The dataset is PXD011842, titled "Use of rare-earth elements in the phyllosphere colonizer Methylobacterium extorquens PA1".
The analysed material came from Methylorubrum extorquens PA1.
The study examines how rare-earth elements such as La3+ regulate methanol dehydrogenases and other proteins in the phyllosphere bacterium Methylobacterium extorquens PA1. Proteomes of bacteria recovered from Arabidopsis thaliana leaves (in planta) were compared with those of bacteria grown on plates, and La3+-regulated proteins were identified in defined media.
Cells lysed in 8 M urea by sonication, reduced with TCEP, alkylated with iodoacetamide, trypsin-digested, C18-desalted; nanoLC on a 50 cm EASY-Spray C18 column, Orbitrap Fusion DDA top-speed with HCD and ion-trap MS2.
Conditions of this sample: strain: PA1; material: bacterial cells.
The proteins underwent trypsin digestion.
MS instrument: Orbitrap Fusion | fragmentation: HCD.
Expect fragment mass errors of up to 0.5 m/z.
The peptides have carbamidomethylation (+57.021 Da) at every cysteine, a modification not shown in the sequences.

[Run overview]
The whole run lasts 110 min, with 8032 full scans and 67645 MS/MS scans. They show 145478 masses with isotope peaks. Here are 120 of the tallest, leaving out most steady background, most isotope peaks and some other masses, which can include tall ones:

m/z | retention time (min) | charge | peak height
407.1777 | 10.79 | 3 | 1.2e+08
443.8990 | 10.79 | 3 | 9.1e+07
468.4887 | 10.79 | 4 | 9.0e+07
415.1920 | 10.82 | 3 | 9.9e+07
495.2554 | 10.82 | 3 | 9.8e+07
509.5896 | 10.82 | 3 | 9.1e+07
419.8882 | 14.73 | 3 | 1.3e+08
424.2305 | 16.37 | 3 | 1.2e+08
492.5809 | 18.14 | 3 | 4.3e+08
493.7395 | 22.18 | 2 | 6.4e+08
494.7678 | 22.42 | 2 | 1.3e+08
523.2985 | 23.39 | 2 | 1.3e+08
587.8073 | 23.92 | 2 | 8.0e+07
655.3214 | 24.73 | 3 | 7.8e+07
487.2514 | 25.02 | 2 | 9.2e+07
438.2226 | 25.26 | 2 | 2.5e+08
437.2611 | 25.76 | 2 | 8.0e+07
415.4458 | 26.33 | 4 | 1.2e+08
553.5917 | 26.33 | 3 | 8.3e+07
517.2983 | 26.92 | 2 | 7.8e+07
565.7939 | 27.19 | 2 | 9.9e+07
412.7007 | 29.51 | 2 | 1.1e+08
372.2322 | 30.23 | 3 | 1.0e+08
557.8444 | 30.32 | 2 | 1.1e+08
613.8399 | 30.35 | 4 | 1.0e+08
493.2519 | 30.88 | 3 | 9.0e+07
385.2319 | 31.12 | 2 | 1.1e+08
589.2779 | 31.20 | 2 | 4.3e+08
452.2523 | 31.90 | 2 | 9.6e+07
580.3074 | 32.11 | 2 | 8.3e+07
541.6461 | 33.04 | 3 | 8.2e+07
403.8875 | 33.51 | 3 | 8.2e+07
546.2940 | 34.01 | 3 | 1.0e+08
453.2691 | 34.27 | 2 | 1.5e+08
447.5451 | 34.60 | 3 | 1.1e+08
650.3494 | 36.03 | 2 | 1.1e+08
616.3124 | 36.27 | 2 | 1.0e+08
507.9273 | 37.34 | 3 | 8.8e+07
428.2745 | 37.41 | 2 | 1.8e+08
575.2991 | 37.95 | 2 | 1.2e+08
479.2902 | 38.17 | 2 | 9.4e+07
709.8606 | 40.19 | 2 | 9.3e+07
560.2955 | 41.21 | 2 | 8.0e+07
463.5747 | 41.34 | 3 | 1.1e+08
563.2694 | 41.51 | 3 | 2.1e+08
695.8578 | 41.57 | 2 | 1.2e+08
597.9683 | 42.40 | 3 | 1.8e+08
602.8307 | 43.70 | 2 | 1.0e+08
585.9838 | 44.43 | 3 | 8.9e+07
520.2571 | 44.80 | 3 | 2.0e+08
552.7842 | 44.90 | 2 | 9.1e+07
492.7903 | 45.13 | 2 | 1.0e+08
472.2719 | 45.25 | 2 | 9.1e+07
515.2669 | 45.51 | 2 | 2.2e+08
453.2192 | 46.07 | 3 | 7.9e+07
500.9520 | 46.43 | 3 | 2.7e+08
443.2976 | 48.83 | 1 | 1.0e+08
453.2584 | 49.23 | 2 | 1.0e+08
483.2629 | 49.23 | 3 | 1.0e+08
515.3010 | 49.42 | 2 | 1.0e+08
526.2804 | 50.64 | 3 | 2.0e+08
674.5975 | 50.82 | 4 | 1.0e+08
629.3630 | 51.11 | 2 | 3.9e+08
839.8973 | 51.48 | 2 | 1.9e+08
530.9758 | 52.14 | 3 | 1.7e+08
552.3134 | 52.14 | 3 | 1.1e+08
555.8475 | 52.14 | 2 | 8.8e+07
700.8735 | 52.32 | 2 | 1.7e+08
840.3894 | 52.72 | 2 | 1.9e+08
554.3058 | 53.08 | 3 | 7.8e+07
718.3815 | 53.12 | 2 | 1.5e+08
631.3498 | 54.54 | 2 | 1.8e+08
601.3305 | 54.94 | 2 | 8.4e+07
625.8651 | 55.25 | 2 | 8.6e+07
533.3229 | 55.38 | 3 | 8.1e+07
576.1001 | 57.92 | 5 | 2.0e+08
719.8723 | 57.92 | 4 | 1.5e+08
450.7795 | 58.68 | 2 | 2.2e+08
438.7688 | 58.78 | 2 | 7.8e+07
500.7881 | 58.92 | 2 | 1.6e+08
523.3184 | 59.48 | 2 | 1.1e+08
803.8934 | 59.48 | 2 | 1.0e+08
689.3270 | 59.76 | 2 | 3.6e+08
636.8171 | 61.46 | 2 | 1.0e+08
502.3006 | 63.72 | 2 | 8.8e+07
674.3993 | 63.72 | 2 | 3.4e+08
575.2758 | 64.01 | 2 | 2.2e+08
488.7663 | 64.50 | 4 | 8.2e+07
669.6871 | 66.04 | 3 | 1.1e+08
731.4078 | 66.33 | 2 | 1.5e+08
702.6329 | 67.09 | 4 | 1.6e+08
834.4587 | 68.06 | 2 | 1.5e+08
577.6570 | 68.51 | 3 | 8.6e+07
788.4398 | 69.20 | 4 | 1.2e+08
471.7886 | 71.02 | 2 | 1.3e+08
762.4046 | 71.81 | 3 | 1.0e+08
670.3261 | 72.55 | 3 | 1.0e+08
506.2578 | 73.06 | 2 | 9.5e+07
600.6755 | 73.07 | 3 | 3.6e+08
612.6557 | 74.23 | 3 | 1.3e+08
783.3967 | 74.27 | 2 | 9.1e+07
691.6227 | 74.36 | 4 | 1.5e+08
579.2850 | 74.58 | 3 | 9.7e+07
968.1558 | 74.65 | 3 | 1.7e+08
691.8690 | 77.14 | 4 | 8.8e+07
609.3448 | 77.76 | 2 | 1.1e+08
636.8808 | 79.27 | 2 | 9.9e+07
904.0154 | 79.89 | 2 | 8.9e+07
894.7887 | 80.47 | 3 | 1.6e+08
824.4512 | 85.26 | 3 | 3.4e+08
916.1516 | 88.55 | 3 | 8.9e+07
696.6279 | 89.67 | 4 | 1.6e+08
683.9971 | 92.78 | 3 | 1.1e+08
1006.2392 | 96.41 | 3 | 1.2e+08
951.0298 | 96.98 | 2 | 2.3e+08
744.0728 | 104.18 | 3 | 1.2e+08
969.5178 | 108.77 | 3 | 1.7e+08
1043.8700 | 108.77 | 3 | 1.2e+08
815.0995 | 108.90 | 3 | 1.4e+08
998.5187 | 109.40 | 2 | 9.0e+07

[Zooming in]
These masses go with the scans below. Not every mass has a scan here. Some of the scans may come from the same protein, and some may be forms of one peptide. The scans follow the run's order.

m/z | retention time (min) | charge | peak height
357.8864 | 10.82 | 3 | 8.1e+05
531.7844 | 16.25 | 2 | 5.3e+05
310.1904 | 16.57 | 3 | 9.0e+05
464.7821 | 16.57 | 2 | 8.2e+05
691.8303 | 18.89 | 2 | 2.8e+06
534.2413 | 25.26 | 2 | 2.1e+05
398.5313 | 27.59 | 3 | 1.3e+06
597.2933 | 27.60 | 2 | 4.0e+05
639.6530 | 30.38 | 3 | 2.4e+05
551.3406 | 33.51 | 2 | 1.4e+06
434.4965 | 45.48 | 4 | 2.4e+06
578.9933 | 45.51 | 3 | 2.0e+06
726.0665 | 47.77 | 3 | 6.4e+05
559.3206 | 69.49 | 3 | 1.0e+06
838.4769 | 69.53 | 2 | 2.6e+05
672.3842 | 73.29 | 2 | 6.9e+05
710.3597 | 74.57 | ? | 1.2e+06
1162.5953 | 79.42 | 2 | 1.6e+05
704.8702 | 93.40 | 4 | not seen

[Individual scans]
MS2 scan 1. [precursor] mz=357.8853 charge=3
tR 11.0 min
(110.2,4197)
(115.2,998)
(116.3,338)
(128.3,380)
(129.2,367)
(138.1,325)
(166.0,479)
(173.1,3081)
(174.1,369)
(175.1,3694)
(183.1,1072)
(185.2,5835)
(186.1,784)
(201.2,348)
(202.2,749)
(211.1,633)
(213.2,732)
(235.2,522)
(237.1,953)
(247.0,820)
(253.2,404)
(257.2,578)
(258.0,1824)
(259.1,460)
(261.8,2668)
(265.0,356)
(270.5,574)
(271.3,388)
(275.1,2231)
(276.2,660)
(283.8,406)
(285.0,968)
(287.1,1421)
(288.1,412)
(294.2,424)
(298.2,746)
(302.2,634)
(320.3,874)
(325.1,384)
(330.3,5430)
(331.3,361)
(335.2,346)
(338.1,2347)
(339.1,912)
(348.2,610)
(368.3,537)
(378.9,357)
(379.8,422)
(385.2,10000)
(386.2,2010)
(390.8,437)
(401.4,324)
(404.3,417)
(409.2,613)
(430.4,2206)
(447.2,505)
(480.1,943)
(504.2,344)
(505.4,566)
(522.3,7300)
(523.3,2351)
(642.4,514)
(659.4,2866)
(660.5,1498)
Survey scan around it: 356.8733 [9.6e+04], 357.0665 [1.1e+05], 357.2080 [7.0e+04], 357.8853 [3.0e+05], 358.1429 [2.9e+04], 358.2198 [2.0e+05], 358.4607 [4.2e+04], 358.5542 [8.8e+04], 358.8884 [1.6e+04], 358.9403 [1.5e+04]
Labelled peaks: 110.2 [Imm-H], 175.1 [y1], 185.2 [a2], 213.2 [b2], 261.8 [y4++], 320.3 [y8+++], 330.3 [y5++], 379.8 [y6++], 385.2 [y3], 386.2 [y3 M+1], 430.4 [y7++], 480.1 [y8++], 522.3 [y4], 523.3 [y4 M+1], 659.4 [y5], 660.5 [y5 M+1]
Possible peptides:
  LVTVHHPIR (very high, 99%)
Source protein: Multifunctional fusion protein (ureB, A0A1S1P7X3, Methylorubrum extorquens)

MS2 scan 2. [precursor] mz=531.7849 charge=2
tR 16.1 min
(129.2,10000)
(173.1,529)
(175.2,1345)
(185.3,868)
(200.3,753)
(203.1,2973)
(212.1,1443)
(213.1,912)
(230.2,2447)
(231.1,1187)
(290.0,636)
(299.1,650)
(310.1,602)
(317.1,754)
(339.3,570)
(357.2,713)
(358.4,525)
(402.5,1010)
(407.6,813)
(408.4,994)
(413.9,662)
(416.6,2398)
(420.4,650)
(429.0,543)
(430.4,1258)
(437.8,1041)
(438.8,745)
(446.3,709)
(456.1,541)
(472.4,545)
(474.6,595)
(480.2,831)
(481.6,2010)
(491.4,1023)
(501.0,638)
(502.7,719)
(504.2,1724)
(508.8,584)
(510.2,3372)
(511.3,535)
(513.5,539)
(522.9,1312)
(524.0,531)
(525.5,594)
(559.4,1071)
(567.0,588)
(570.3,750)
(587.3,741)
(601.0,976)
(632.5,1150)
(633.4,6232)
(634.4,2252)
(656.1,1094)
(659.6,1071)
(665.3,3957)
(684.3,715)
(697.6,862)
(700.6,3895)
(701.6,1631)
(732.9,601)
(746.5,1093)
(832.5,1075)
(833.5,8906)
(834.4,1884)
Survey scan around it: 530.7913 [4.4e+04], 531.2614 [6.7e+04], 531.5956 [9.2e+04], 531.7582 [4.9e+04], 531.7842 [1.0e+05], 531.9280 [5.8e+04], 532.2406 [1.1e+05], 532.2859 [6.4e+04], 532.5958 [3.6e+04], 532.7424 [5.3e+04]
Labelled peaks: 175.2 [y1], 212.1 [b2-H2O], 230.2 [b2], 430.4 [b4], 481.6 [y8++], 522.9 [precursor-H2O++], 633.4 [y5], 634.4 [y5 M+1], 746.5 [y6], 833.5 [y7], 834.4 [y7 M+1]
Possible peptides:
  TKSLPETMR (very high, 99%)
Source protein: NAD(P)H-quinone oxidoreductase (KEC54_08910, A0AAX3WJE7, Methylorubrum extorquens)

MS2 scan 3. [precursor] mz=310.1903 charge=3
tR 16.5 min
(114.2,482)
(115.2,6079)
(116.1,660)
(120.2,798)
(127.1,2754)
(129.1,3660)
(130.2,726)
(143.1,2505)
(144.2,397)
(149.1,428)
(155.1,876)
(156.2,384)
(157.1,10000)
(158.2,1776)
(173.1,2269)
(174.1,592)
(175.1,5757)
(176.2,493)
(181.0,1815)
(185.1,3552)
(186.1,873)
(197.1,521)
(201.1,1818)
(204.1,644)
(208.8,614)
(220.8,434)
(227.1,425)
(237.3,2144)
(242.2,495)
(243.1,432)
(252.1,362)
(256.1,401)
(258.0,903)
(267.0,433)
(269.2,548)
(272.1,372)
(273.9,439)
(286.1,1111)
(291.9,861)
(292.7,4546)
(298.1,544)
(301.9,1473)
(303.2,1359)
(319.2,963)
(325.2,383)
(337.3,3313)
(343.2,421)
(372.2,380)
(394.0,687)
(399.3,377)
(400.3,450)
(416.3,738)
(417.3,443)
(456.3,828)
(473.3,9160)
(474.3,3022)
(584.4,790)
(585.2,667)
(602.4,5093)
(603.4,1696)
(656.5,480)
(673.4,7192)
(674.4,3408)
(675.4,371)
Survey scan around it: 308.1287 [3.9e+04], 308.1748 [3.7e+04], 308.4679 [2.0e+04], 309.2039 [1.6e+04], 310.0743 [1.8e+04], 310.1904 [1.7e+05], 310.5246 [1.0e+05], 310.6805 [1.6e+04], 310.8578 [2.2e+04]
Labelled peaks: 115.2 [a2], 143.1 [b2], 155.1 [b4-H2O++], 157.1 [y1-H2O], 175.1 [y1], 237.3 [y4++], 256.1 [b3], 301.9 [y5++], 303.2 [y2], 337.3 [y6++], 416.3 [y3], 456.3 [b5], 473.3 [y4], 474.3 [y4 M+1], 602.4 [y5], 603.4 [y5 M+1], 673.4 [y6], 674.4 [y6 M+1]
Possible peptides:
  AAIAEGLKR (very high, 99%)
Source protein: NAD(P)H-quinone oxidoreductase (KEC54_08910, A0AAX3WJE7, Methylorubrum extorquens)

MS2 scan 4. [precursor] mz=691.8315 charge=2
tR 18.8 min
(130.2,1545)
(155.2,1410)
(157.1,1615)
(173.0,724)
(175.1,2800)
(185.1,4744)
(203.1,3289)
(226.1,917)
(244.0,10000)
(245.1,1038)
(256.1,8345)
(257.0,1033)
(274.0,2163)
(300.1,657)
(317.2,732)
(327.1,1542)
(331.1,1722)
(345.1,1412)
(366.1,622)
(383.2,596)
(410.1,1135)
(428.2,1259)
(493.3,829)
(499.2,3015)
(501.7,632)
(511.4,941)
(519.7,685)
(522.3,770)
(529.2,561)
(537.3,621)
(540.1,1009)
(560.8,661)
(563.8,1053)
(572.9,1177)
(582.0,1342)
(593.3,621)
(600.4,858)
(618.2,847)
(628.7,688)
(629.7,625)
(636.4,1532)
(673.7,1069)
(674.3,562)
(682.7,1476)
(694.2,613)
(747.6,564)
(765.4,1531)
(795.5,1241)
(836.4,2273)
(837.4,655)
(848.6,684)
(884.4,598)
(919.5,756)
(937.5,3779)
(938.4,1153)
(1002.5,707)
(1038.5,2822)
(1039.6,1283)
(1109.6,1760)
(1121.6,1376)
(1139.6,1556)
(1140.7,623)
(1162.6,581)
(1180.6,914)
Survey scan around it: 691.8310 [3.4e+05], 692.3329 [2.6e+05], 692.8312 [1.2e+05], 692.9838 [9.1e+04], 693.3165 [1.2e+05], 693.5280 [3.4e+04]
Labelled peaks: 175.1 [a2], 185.1 [b2-H2O], 203.1 [b2], 226.1 [y3-H2O], 244.0 [y3], 256.1 [b3-H2O], 274.0 [b3], 317.2 [a4], 327.1 [b4-H2O], 331.1 [y4], 345.1 [b4], 383.2 [y8++], 428.2 [b5-H2O], 499.2 [y6], 519.7 [y11++], 529.2 [b6-H2O], 582.0 [y13-H2O++], 600.4 [b7-H2O], 636.4 [y7], 682.7 [precursor-H2O++], 765.4 [y8], 836.4 [y9], 837.4 [y9 M+1], 884.4 [b9], 919.5 [y10-H2O], 937.5 [y10], 938.4 [y10 M+1], 1038.5 [y11], 1039.6 [y11 M+1], 1109.6 [y12], 1121.6 [b12-H2O], 1139.6 [b12], 1140.7 [b12 M+1], 1162.6 [y13-H2O], 1180.6 [y13]
Possible peptides:
  TTAATTAEHPASPGA (very high, 99%)
Source protein: Phosphatidylcholine/phosphatidylserine synthase (KEC54_27060, A0AAX3WMR4, Methylorubrum extorquens)

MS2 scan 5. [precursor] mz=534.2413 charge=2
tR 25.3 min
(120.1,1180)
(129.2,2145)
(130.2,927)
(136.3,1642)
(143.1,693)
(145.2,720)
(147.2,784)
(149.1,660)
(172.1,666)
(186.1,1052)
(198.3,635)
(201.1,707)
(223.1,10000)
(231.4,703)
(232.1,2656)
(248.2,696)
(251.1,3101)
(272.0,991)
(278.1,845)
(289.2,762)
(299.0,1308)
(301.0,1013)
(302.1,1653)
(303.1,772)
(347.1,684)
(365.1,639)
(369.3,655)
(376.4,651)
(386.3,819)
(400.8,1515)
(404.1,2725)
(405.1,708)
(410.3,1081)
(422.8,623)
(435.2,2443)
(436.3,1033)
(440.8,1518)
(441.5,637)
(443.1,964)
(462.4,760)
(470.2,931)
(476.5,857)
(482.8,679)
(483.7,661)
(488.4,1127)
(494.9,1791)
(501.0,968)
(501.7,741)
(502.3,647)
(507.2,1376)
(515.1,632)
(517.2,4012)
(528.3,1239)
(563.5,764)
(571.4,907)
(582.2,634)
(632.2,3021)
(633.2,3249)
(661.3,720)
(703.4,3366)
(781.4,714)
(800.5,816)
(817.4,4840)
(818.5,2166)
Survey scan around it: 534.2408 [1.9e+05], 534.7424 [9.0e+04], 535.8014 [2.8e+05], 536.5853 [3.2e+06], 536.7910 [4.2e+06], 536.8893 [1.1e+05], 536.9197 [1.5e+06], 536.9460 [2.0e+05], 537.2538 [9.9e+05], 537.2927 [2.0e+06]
Labelled peaks: 223.1 [a2], 232.1 [y2], 251.1 [b2], 365.1 [b3], 404.1 [y4], 405.1 [y4 M+1], 517.2 [y5], 632.2 [y6], 703.4 [y7], 817.4 [y8], 818.5 [y8 M+1]
Possible peptides:
  SYNADLGDGR (very high, 99%)
Source protein: Protein nucleotidyltransferase YdiU (ydiU, A0AAX3WEK2, Methylorubrum extorquens)

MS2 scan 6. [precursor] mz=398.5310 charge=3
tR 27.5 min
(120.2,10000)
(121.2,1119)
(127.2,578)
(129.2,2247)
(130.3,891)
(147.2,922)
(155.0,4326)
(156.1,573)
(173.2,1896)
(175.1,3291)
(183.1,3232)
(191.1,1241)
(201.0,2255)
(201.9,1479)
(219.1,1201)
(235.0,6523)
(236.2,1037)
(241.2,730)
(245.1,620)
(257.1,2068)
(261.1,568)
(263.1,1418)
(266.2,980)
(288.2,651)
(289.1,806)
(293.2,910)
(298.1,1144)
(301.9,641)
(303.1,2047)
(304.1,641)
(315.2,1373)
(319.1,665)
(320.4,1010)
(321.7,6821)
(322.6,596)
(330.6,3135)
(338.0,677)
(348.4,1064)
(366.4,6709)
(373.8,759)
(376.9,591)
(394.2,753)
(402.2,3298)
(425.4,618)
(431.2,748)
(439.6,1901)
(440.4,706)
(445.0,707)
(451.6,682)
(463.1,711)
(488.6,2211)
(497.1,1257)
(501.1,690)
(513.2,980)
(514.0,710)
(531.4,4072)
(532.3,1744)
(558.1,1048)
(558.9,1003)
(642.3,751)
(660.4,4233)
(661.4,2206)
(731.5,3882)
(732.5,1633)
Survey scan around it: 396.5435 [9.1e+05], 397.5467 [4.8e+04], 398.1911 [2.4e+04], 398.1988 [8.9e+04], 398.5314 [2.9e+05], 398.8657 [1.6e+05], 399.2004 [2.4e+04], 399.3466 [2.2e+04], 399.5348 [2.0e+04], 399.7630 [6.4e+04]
Labelled peaks: 120.2 [Imm-F], 173.2 [a2], 175.1 [y1], 183.1 [b2-H2O], 201.0 [b2], 266.2 [y4++], 288.2 [a3], 298.1 [b3-H2O], 303.1 [y2], 330.6 [y5++], 366.4 [y6++], 402.2 [y3], 439.6 [y7++], 463.1 [b4], 531.4 [y4], 532.3 [y4 M+1], 660.4 [y5], 661.4 [y5 M+1], 731.5 [y6], 732.5 [y6 M+1]
Possible peptides:
  EADFAEEVKR (very high, 99%)
Source protein: NAD(P)H-quinone oxidoreductase (KEC54_08910, A0AAX3WJE7, Methylorubrum extorquens)

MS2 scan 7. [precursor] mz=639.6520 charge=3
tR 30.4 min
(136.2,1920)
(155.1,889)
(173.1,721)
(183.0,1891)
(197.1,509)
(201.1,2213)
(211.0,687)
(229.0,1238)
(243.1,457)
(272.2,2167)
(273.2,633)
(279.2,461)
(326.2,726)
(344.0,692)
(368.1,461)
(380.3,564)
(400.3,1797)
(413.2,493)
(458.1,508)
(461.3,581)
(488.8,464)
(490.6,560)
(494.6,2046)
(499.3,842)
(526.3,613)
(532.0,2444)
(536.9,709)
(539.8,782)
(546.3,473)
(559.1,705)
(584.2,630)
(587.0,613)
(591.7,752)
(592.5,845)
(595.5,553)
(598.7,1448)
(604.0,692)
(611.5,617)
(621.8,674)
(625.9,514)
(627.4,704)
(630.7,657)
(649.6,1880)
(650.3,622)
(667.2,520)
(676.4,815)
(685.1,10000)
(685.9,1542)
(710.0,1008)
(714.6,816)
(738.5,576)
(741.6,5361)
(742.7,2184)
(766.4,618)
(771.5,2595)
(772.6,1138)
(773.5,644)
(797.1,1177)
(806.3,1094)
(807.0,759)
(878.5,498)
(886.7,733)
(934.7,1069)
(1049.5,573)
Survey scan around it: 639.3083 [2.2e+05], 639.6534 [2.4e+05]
Labelled peaks: none
Possible peptides: no reliable match

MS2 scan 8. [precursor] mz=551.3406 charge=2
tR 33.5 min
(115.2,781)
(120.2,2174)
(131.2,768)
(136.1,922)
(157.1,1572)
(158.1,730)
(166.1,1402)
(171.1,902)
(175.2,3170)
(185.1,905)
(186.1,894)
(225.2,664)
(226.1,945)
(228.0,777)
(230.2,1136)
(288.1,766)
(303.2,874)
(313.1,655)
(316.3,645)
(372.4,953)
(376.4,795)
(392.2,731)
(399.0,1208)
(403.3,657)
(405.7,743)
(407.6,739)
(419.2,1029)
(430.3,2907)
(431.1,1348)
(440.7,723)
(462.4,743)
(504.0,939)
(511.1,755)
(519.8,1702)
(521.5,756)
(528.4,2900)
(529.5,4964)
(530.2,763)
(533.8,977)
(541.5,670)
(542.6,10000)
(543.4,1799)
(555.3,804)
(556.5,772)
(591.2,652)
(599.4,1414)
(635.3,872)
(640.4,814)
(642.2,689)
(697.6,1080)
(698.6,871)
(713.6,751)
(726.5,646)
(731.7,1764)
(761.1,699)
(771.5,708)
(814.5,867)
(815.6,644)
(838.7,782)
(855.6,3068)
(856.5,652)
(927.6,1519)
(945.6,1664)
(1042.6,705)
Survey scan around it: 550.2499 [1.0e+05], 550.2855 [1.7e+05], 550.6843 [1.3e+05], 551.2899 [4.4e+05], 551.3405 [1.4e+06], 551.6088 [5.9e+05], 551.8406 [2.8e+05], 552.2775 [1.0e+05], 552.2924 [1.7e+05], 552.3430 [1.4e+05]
Labelled peaks: 157.1 [y1-H2O], 175.2 [y1], 288.1 [y2], 542.6 [precursor-H2O++], 731.7 [y7], 814.5 [b8], 927.6 [b9], 945.6 [y9]
Possible peptides:
  RLTITGATLR (high, 85%)
Source protein: NAD(P)H-quinone oxidoreductase (KEC54_08910, A0AAX3WJE7, Methylorubrum extorquens)

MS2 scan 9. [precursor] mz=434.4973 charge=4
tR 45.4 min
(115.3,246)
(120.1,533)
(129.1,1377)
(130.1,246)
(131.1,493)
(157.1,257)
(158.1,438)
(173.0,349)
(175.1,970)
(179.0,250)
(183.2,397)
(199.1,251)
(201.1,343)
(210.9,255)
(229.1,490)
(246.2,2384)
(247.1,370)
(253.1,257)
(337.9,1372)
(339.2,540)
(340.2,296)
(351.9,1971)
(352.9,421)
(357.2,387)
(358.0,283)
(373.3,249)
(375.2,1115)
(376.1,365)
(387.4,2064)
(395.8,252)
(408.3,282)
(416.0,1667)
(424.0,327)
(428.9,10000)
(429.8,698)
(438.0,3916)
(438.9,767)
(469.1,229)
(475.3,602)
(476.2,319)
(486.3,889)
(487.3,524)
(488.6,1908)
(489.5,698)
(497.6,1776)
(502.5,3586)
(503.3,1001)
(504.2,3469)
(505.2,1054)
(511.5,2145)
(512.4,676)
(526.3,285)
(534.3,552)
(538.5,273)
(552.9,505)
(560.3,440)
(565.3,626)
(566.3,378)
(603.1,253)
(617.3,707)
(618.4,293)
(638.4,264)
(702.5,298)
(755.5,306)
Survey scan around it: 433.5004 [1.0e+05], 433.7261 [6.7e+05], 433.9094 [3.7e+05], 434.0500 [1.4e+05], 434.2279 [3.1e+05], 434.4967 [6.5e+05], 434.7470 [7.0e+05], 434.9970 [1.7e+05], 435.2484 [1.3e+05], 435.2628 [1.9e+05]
Labelled peaks: 120.1 [Imm-F], 158.1 [y1-NH3], 175.1 [y1], 229.1 [y2-NH3], 246.2 [y2], 351.9 [b6++], 357.2 [y3-H2O], 375.2 [y3], 376.1 [y3 M+1], 387.4 [b7++], 428.9 [b8-H2O++], 438.0 [b8++], 486.3 [y4-H2O], 497.6 [b13+++], 502.5 [b9-H2O++], 504.2 [y4], 505.2 [y4 M+1], 511.5 [b9++], 565.3 [b5], 617.3 [y5], 618.4 [y5 M+1], 702.5 [b6]
Possible peptides:
  IRPVVHATFPLEEAR (very high, 99%)
Source protein: a variant or close relative of NAD(P)H-quinone oxidoreductase (KEC54_08910, A0AAX3WJE7, Methylorubrum extorquens)

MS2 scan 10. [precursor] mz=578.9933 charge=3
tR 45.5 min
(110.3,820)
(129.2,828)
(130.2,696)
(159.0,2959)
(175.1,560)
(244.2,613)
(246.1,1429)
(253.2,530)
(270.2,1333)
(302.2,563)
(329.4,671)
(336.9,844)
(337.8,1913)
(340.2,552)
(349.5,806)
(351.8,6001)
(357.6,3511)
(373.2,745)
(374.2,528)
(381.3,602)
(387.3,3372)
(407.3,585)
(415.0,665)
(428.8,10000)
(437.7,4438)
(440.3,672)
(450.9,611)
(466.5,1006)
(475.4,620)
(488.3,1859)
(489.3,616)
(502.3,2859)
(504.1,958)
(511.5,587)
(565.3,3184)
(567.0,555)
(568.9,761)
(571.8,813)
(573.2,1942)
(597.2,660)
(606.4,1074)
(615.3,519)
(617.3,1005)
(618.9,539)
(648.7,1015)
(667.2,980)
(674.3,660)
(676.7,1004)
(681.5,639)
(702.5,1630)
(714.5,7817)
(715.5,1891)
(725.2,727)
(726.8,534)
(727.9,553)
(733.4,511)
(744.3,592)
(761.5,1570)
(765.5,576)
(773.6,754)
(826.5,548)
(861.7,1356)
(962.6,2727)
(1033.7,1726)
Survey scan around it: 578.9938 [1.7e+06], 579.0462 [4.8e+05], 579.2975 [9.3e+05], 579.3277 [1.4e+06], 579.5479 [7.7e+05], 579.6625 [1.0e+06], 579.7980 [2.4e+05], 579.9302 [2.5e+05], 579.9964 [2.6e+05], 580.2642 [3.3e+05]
Same neutral mass as scan 9, in a different charge state and at about the same time. The peaks in common include scan 9's b6++, b7++, b8++, b9++, y1, y2, y4 and y5.
Labelled peaks: 110.3 [Imm-H], 175.1 [y1], 246.1 [y2], 270.2 [b2], 351.8 [b6++], 357.6 [y6++], 387.3 [b7++], 428.8 [b8-H2O++], 437.7 [b8++], 466.5 [b4], 502.3 [b9-H2O++], 504.1 [y4], 511.5 [b9++], 565.3 [b5], 573.2 [precursor-H2O+++], 617.3 [y5], 702.5 [b6], 714.5 [y6], 715.5 [y6 M+1], 733.4 [y13++], 773.6 [b7], 861.7 [y7], 962.6 [y8], 1033.7 [y9]
Possible peptides:
  IRPVVHATFPLEEAR (very high, 99%)
Source protein: a variant or close relative of NAD(P)H-quinone oxidoreductase (KEC54_08910, A0AAX3WJE7, Methylorubrum extorquens)

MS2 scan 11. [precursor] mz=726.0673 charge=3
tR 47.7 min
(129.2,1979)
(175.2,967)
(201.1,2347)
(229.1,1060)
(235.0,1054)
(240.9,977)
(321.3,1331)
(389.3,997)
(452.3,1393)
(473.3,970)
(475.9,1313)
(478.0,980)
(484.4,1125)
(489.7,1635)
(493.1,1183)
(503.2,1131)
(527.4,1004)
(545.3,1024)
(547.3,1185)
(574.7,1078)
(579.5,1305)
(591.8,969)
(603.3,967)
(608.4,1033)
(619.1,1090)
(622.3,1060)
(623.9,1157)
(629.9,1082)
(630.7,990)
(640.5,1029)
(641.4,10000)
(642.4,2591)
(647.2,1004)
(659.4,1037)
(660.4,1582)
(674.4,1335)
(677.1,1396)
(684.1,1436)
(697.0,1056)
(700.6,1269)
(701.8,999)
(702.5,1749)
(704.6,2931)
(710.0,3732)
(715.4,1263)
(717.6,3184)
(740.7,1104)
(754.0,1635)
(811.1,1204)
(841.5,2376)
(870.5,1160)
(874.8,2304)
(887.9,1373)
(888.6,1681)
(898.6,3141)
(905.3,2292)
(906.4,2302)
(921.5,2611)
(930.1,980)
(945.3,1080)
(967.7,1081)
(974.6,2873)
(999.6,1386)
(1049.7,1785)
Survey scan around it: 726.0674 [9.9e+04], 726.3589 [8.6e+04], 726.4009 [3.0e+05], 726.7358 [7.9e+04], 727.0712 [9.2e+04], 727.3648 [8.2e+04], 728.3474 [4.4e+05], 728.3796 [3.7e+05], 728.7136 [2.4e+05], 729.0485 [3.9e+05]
Labelled peaks: 175.2 [y1], 473.3 [y4], 547.3 [b5-H2O], 608.4 [a6], 641.4 [y6], 642.4 [y6 M+1], 710.0 [b15-H2O++], 841.5 [y8], 887.9 [b19++], 898.6 [y9], 921.5 [b9], 999.6 [y10], 1049.7 [b11]
Possible peptides:
  VPRPDAATIGAQTGTVPAAVQR (very high, 99%)
Source protein: Tetratricopeptide repeat protein (KEC54_07860, A0AAX3WIP4, Methylorubrum extorquens)

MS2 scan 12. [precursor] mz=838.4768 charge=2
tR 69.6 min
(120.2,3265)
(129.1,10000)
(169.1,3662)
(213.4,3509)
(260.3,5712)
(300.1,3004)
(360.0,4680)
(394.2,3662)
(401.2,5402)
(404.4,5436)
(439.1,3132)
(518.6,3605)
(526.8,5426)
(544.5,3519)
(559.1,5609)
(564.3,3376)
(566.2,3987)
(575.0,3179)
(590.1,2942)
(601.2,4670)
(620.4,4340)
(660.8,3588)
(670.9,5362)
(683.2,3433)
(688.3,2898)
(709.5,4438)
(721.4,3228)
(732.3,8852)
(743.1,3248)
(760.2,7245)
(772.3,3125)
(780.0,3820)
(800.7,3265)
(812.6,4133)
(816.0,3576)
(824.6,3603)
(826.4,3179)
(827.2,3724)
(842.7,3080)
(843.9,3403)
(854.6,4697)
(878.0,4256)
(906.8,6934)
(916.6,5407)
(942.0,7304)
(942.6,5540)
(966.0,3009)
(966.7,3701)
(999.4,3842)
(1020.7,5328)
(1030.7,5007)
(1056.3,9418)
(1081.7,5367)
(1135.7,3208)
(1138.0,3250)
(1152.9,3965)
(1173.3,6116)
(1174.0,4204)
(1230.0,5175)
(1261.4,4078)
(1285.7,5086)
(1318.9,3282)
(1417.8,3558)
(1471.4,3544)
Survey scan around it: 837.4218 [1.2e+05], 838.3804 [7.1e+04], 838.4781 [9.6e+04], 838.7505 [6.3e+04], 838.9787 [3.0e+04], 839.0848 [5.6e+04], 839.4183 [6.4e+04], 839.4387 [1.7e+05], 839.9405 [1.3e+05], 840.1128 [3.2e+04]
Labelled peaks: 120.2 [Imm-F], 129.1 [y1-H2O], 260.3 [y2], 404.4 [b4], 601.2 [y5], 916.6 [y8], 1285.7 [b12]
Possible peptides:
  GFKAENLTLTPIMLK (very high, 98%)
Source protein: NAD(P)H-quinone oxidoreductase (KEC54_08910, A0AAX3WJE7, Methylorubrum extorquens)

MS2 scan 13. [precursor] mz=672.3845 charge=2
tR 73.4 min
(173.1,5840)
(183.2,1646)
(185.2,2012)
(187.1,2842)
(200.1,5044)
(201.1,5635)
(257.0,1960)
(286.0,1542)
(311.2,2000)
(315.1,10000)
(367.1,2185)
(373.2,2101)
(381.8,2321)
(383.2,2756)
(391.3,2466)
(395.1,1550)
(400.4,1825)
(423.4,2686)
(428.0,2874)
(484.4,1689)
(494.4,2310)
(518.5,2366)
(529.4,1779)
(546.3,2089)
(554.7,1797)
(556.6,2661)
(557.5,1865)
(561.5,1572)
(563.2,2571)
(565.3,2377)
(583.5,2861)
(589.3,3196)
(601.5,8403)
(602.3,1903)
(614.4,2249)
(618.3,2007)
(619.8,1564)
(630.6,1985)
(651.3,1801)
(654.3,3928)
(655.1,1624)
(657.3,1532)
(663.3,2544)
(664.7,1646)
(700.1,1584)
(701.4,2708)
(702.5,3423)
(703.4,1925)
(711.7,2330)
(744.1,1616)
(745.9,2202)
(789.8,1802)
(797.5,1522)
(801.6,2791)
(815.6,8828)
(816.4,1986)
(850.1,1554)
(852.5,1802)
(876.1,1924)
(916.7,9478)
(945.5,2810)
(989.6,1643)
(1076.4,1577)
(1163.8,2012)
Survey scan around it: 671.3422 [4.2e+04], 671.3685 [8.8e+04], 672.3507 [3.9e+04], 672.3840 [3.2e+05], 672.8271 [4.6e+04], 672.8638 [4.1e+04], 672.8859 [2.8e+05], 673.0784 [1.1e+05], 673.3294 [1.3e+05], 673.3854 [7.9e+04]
Labelled peaks: 173.1 [a2], 183.2 [b2-H2O], 201.1 [b2], 315.1 [b3], 373.2 [y3-H2O], 391.3 [y3], 400.4 [a4], 529.4 [b5], 583.5 [y5-H2O], 601.5 [y5], 602.3 [y5 M+1], 663.3 [precursor-H2O++], 702.5 [y6], 703.4 [y6 M+1], 815.6 [y7], 916.7 [y8]
Possible peptides:
  AENLTLTPIMLK (very high, 99%)
Source protein: NAD(P)H-quinone oxidoreductase (KEC54_08910, A0AAX3WJE7, Methylorubrum extorquens)

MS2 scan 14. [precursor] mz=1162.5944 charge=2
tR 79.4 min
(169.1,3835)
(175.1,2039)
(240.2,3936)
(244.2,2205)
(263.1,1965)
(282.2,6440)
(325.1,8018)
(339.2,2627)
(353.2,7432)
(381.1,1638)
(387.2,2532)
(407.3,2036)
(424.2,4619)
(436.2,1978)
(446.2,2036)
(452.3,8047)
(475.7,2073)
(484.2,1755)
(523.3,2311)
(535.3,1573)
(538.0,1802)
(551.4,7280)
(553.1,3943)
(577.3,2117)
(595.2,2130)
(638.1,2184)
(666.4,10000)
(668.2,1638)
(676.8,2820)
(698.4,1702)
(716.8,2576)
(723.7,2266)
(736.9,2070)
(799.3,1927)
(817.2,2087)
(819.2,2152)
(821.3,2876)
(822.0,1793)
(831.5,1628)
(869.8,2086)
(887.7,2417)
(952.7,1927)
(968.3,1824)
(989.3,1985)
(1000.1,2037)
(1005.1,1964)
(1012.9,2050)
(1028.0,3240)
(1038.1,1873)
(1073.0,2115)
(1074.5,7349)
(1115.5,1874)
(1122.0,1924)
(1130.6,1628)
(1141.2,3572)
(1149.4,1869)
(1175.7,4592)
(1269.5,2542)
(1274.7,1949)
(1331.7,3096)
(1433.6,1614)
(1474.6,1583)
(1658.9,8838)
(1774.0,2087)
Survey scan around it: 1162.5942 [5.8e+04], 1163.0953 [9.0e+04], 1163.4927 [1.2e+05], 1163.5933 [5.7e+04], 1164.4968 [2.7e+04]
Labelled peaks: 169.1 [b2], 175.1 [y1], 240.2 [b3], 353.2 [b4], 452.3 [b5], 551.4 [b6], 638.1 [y12++], 666.4 [b7], 716.8 [y14++], 887.7 [y17++], 1074.5 [y10], 1175.7 [y11], 1274.7 [y12], 1331.7 [y13], 1658.9 [y16], 1774.0 [y17]
Possible peptides:
  APAIVVDPETGVTPGMVDESALR (very high, 99%)
Source protein: Tetratricopeptide repeat protein (KEC54_07860, A0AAX3WIP4, Methylorubrum extorquens)

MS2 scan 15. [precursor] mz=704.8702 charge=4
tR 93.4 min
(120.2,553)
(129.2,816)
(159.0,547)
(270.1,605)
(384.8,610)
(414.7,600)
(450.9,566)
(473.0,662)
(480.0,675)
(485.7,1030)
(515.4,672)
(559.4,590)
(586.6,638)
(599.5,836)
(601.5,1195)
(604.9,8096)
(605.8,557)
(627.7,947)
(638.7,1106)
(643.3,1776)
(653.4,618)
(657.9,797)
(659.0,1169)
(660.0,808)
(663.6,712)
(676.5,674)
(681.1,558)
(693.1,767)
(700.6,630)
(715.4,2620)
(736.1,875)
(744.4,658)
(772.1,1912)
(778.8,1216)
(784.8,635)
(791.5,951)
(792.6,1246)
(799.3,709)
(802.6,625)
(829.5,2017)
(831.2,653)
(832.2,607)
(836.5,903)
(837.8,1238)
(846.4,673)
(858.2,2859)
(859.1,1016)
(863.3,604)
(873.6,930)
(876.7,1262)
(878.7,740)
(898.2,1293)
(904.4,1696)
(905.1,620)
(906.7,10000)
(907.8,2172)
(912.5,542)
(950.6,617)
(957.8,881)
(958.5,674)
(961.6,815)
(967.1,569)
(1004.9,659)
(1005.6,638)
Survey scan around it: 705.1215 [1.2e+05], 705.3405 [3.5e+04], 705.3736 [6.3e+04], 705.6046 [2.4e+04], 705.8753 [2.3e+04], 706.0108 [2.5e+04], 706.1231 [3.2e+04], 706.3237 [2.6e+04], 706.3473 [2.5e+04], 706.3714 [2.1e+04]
Labelled peaks: 159.0 [Imm-W], 559.4 [b5-H2O], 601.5 [y10++], 604.9 [y16+++], 638.7 [y17+++], 659.0 [y11++], 676.5 [b6], 715.4 [y12++], 772.1 [y13++], 791.5 [b7], 829.5 [y14++], 858.2 [y15++], 904.4 [b8], 906.7 [y16++], 1005.6 [b9]
Possible peptides:
  KLATYVDLTPGDLLDLEEWAANGRR (very high, 99%)
Source protein: Crp/Fnr family transcriptional regulator (KEC54_27880, A0AAX3WHC1, Methylorubrum extorquens)

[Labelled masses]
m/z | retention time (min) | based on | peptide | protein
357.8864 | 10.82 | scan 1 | LVTVHHPIR | ureB
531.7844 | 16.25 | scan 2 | TKSLPETMR | NAD(P)H-quinone oxidoreductase (A0AAX3WJE7)
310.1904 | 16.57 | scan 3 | AAIAEGLKR | NAD(P)H-quinone oxidoreductase (A0AAX3WJE7)
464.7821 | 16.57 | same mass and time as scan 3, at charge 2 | AAIAEGLKR | NAD(P)H-quinone oxidoreductase (A0AAX3WJE7)
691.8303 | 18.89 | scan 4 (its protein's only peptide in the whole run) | TTAATTAEHPASPGA | Phosphatidylcholine/phosphatidylserine synthase (A0AAX3WMR4) (rests on one peptide)
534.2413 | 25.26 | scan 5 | SYNADLGDGR | ydiU
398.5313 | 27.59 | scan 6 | EADFAEEVKR | NAD(P)H-quinone oxidoreductase (A0AAX3WJE7)
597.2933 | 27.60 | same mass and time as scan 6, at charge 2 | EADFAEEVKR | NAD(P)H-quinone oxidoreductase (A0AAX3WJE7)
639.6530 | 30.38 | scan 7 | not assigned | -
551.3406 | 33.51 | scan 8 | RLTITGATLR | NAD(P)H-quinone oxidoreductase (A0AAX3WJE7)
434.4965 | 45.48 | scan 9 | IRPVVHATFPLEEAR | a variant or close relative of NAD(P)H-quinone oxidoreductase (A0AAX3WJE7)
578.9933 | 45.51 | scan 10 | IRPVVHATFPLEEAR | a variant or close relative of NAD(P)H-quinone oxidoreductase (A0AAX3WJE7)
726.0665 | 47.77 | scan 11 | VPRPDAATIGAQTGTVPAAVQR | Tetratricopeptide repeat protein (A0AAX3WIP4)
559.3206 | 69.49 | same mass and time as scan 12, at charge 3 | GFKAENLTLTPIMLK | NAD(P)H-quinone oxidoreductase (A0AAX3WJE7)
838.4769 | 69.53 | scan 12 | GFKAENLTLTPIMLK | NAD(P)H-quinone oxidoreductase (A0AAX3WJE7)
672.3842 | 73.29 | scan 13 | AENLTLTPIMLK | NAD(P)H-quinone oxidoreductase (A0AAX3WJE7)
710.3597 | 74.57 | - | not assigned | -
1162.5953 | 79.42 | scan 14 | APAIVVDPETGVTPGMVDESALR | Tetratricopeptide repeat protein (A0AAX3WIP4)
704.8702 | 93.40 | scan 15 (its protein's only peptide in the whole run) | KLATYVDLTPGDLLDLEEWAANGRR | Crp/Fnr family transcriptional regulator (A0AAX3WHC1) (rests on one peptide)

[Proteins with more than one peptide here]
- Scans 2, 3, 6, 8, 9, 10, 12 and 13: 7 peptides of NAD(P)H-quinone oxidoreductase (KEC54_08910, A0AAX3WJE7, Methylorubrum extorquens) or of its close relatives.
- Scans 11 and 14: 2 peptides of Tetratricopeptide repeat protein (KEC54_07860, A0AAX3WIP4, Methylorubrum extorquens). These scans cover residues 75-97 and 543-564 of its 687 residues.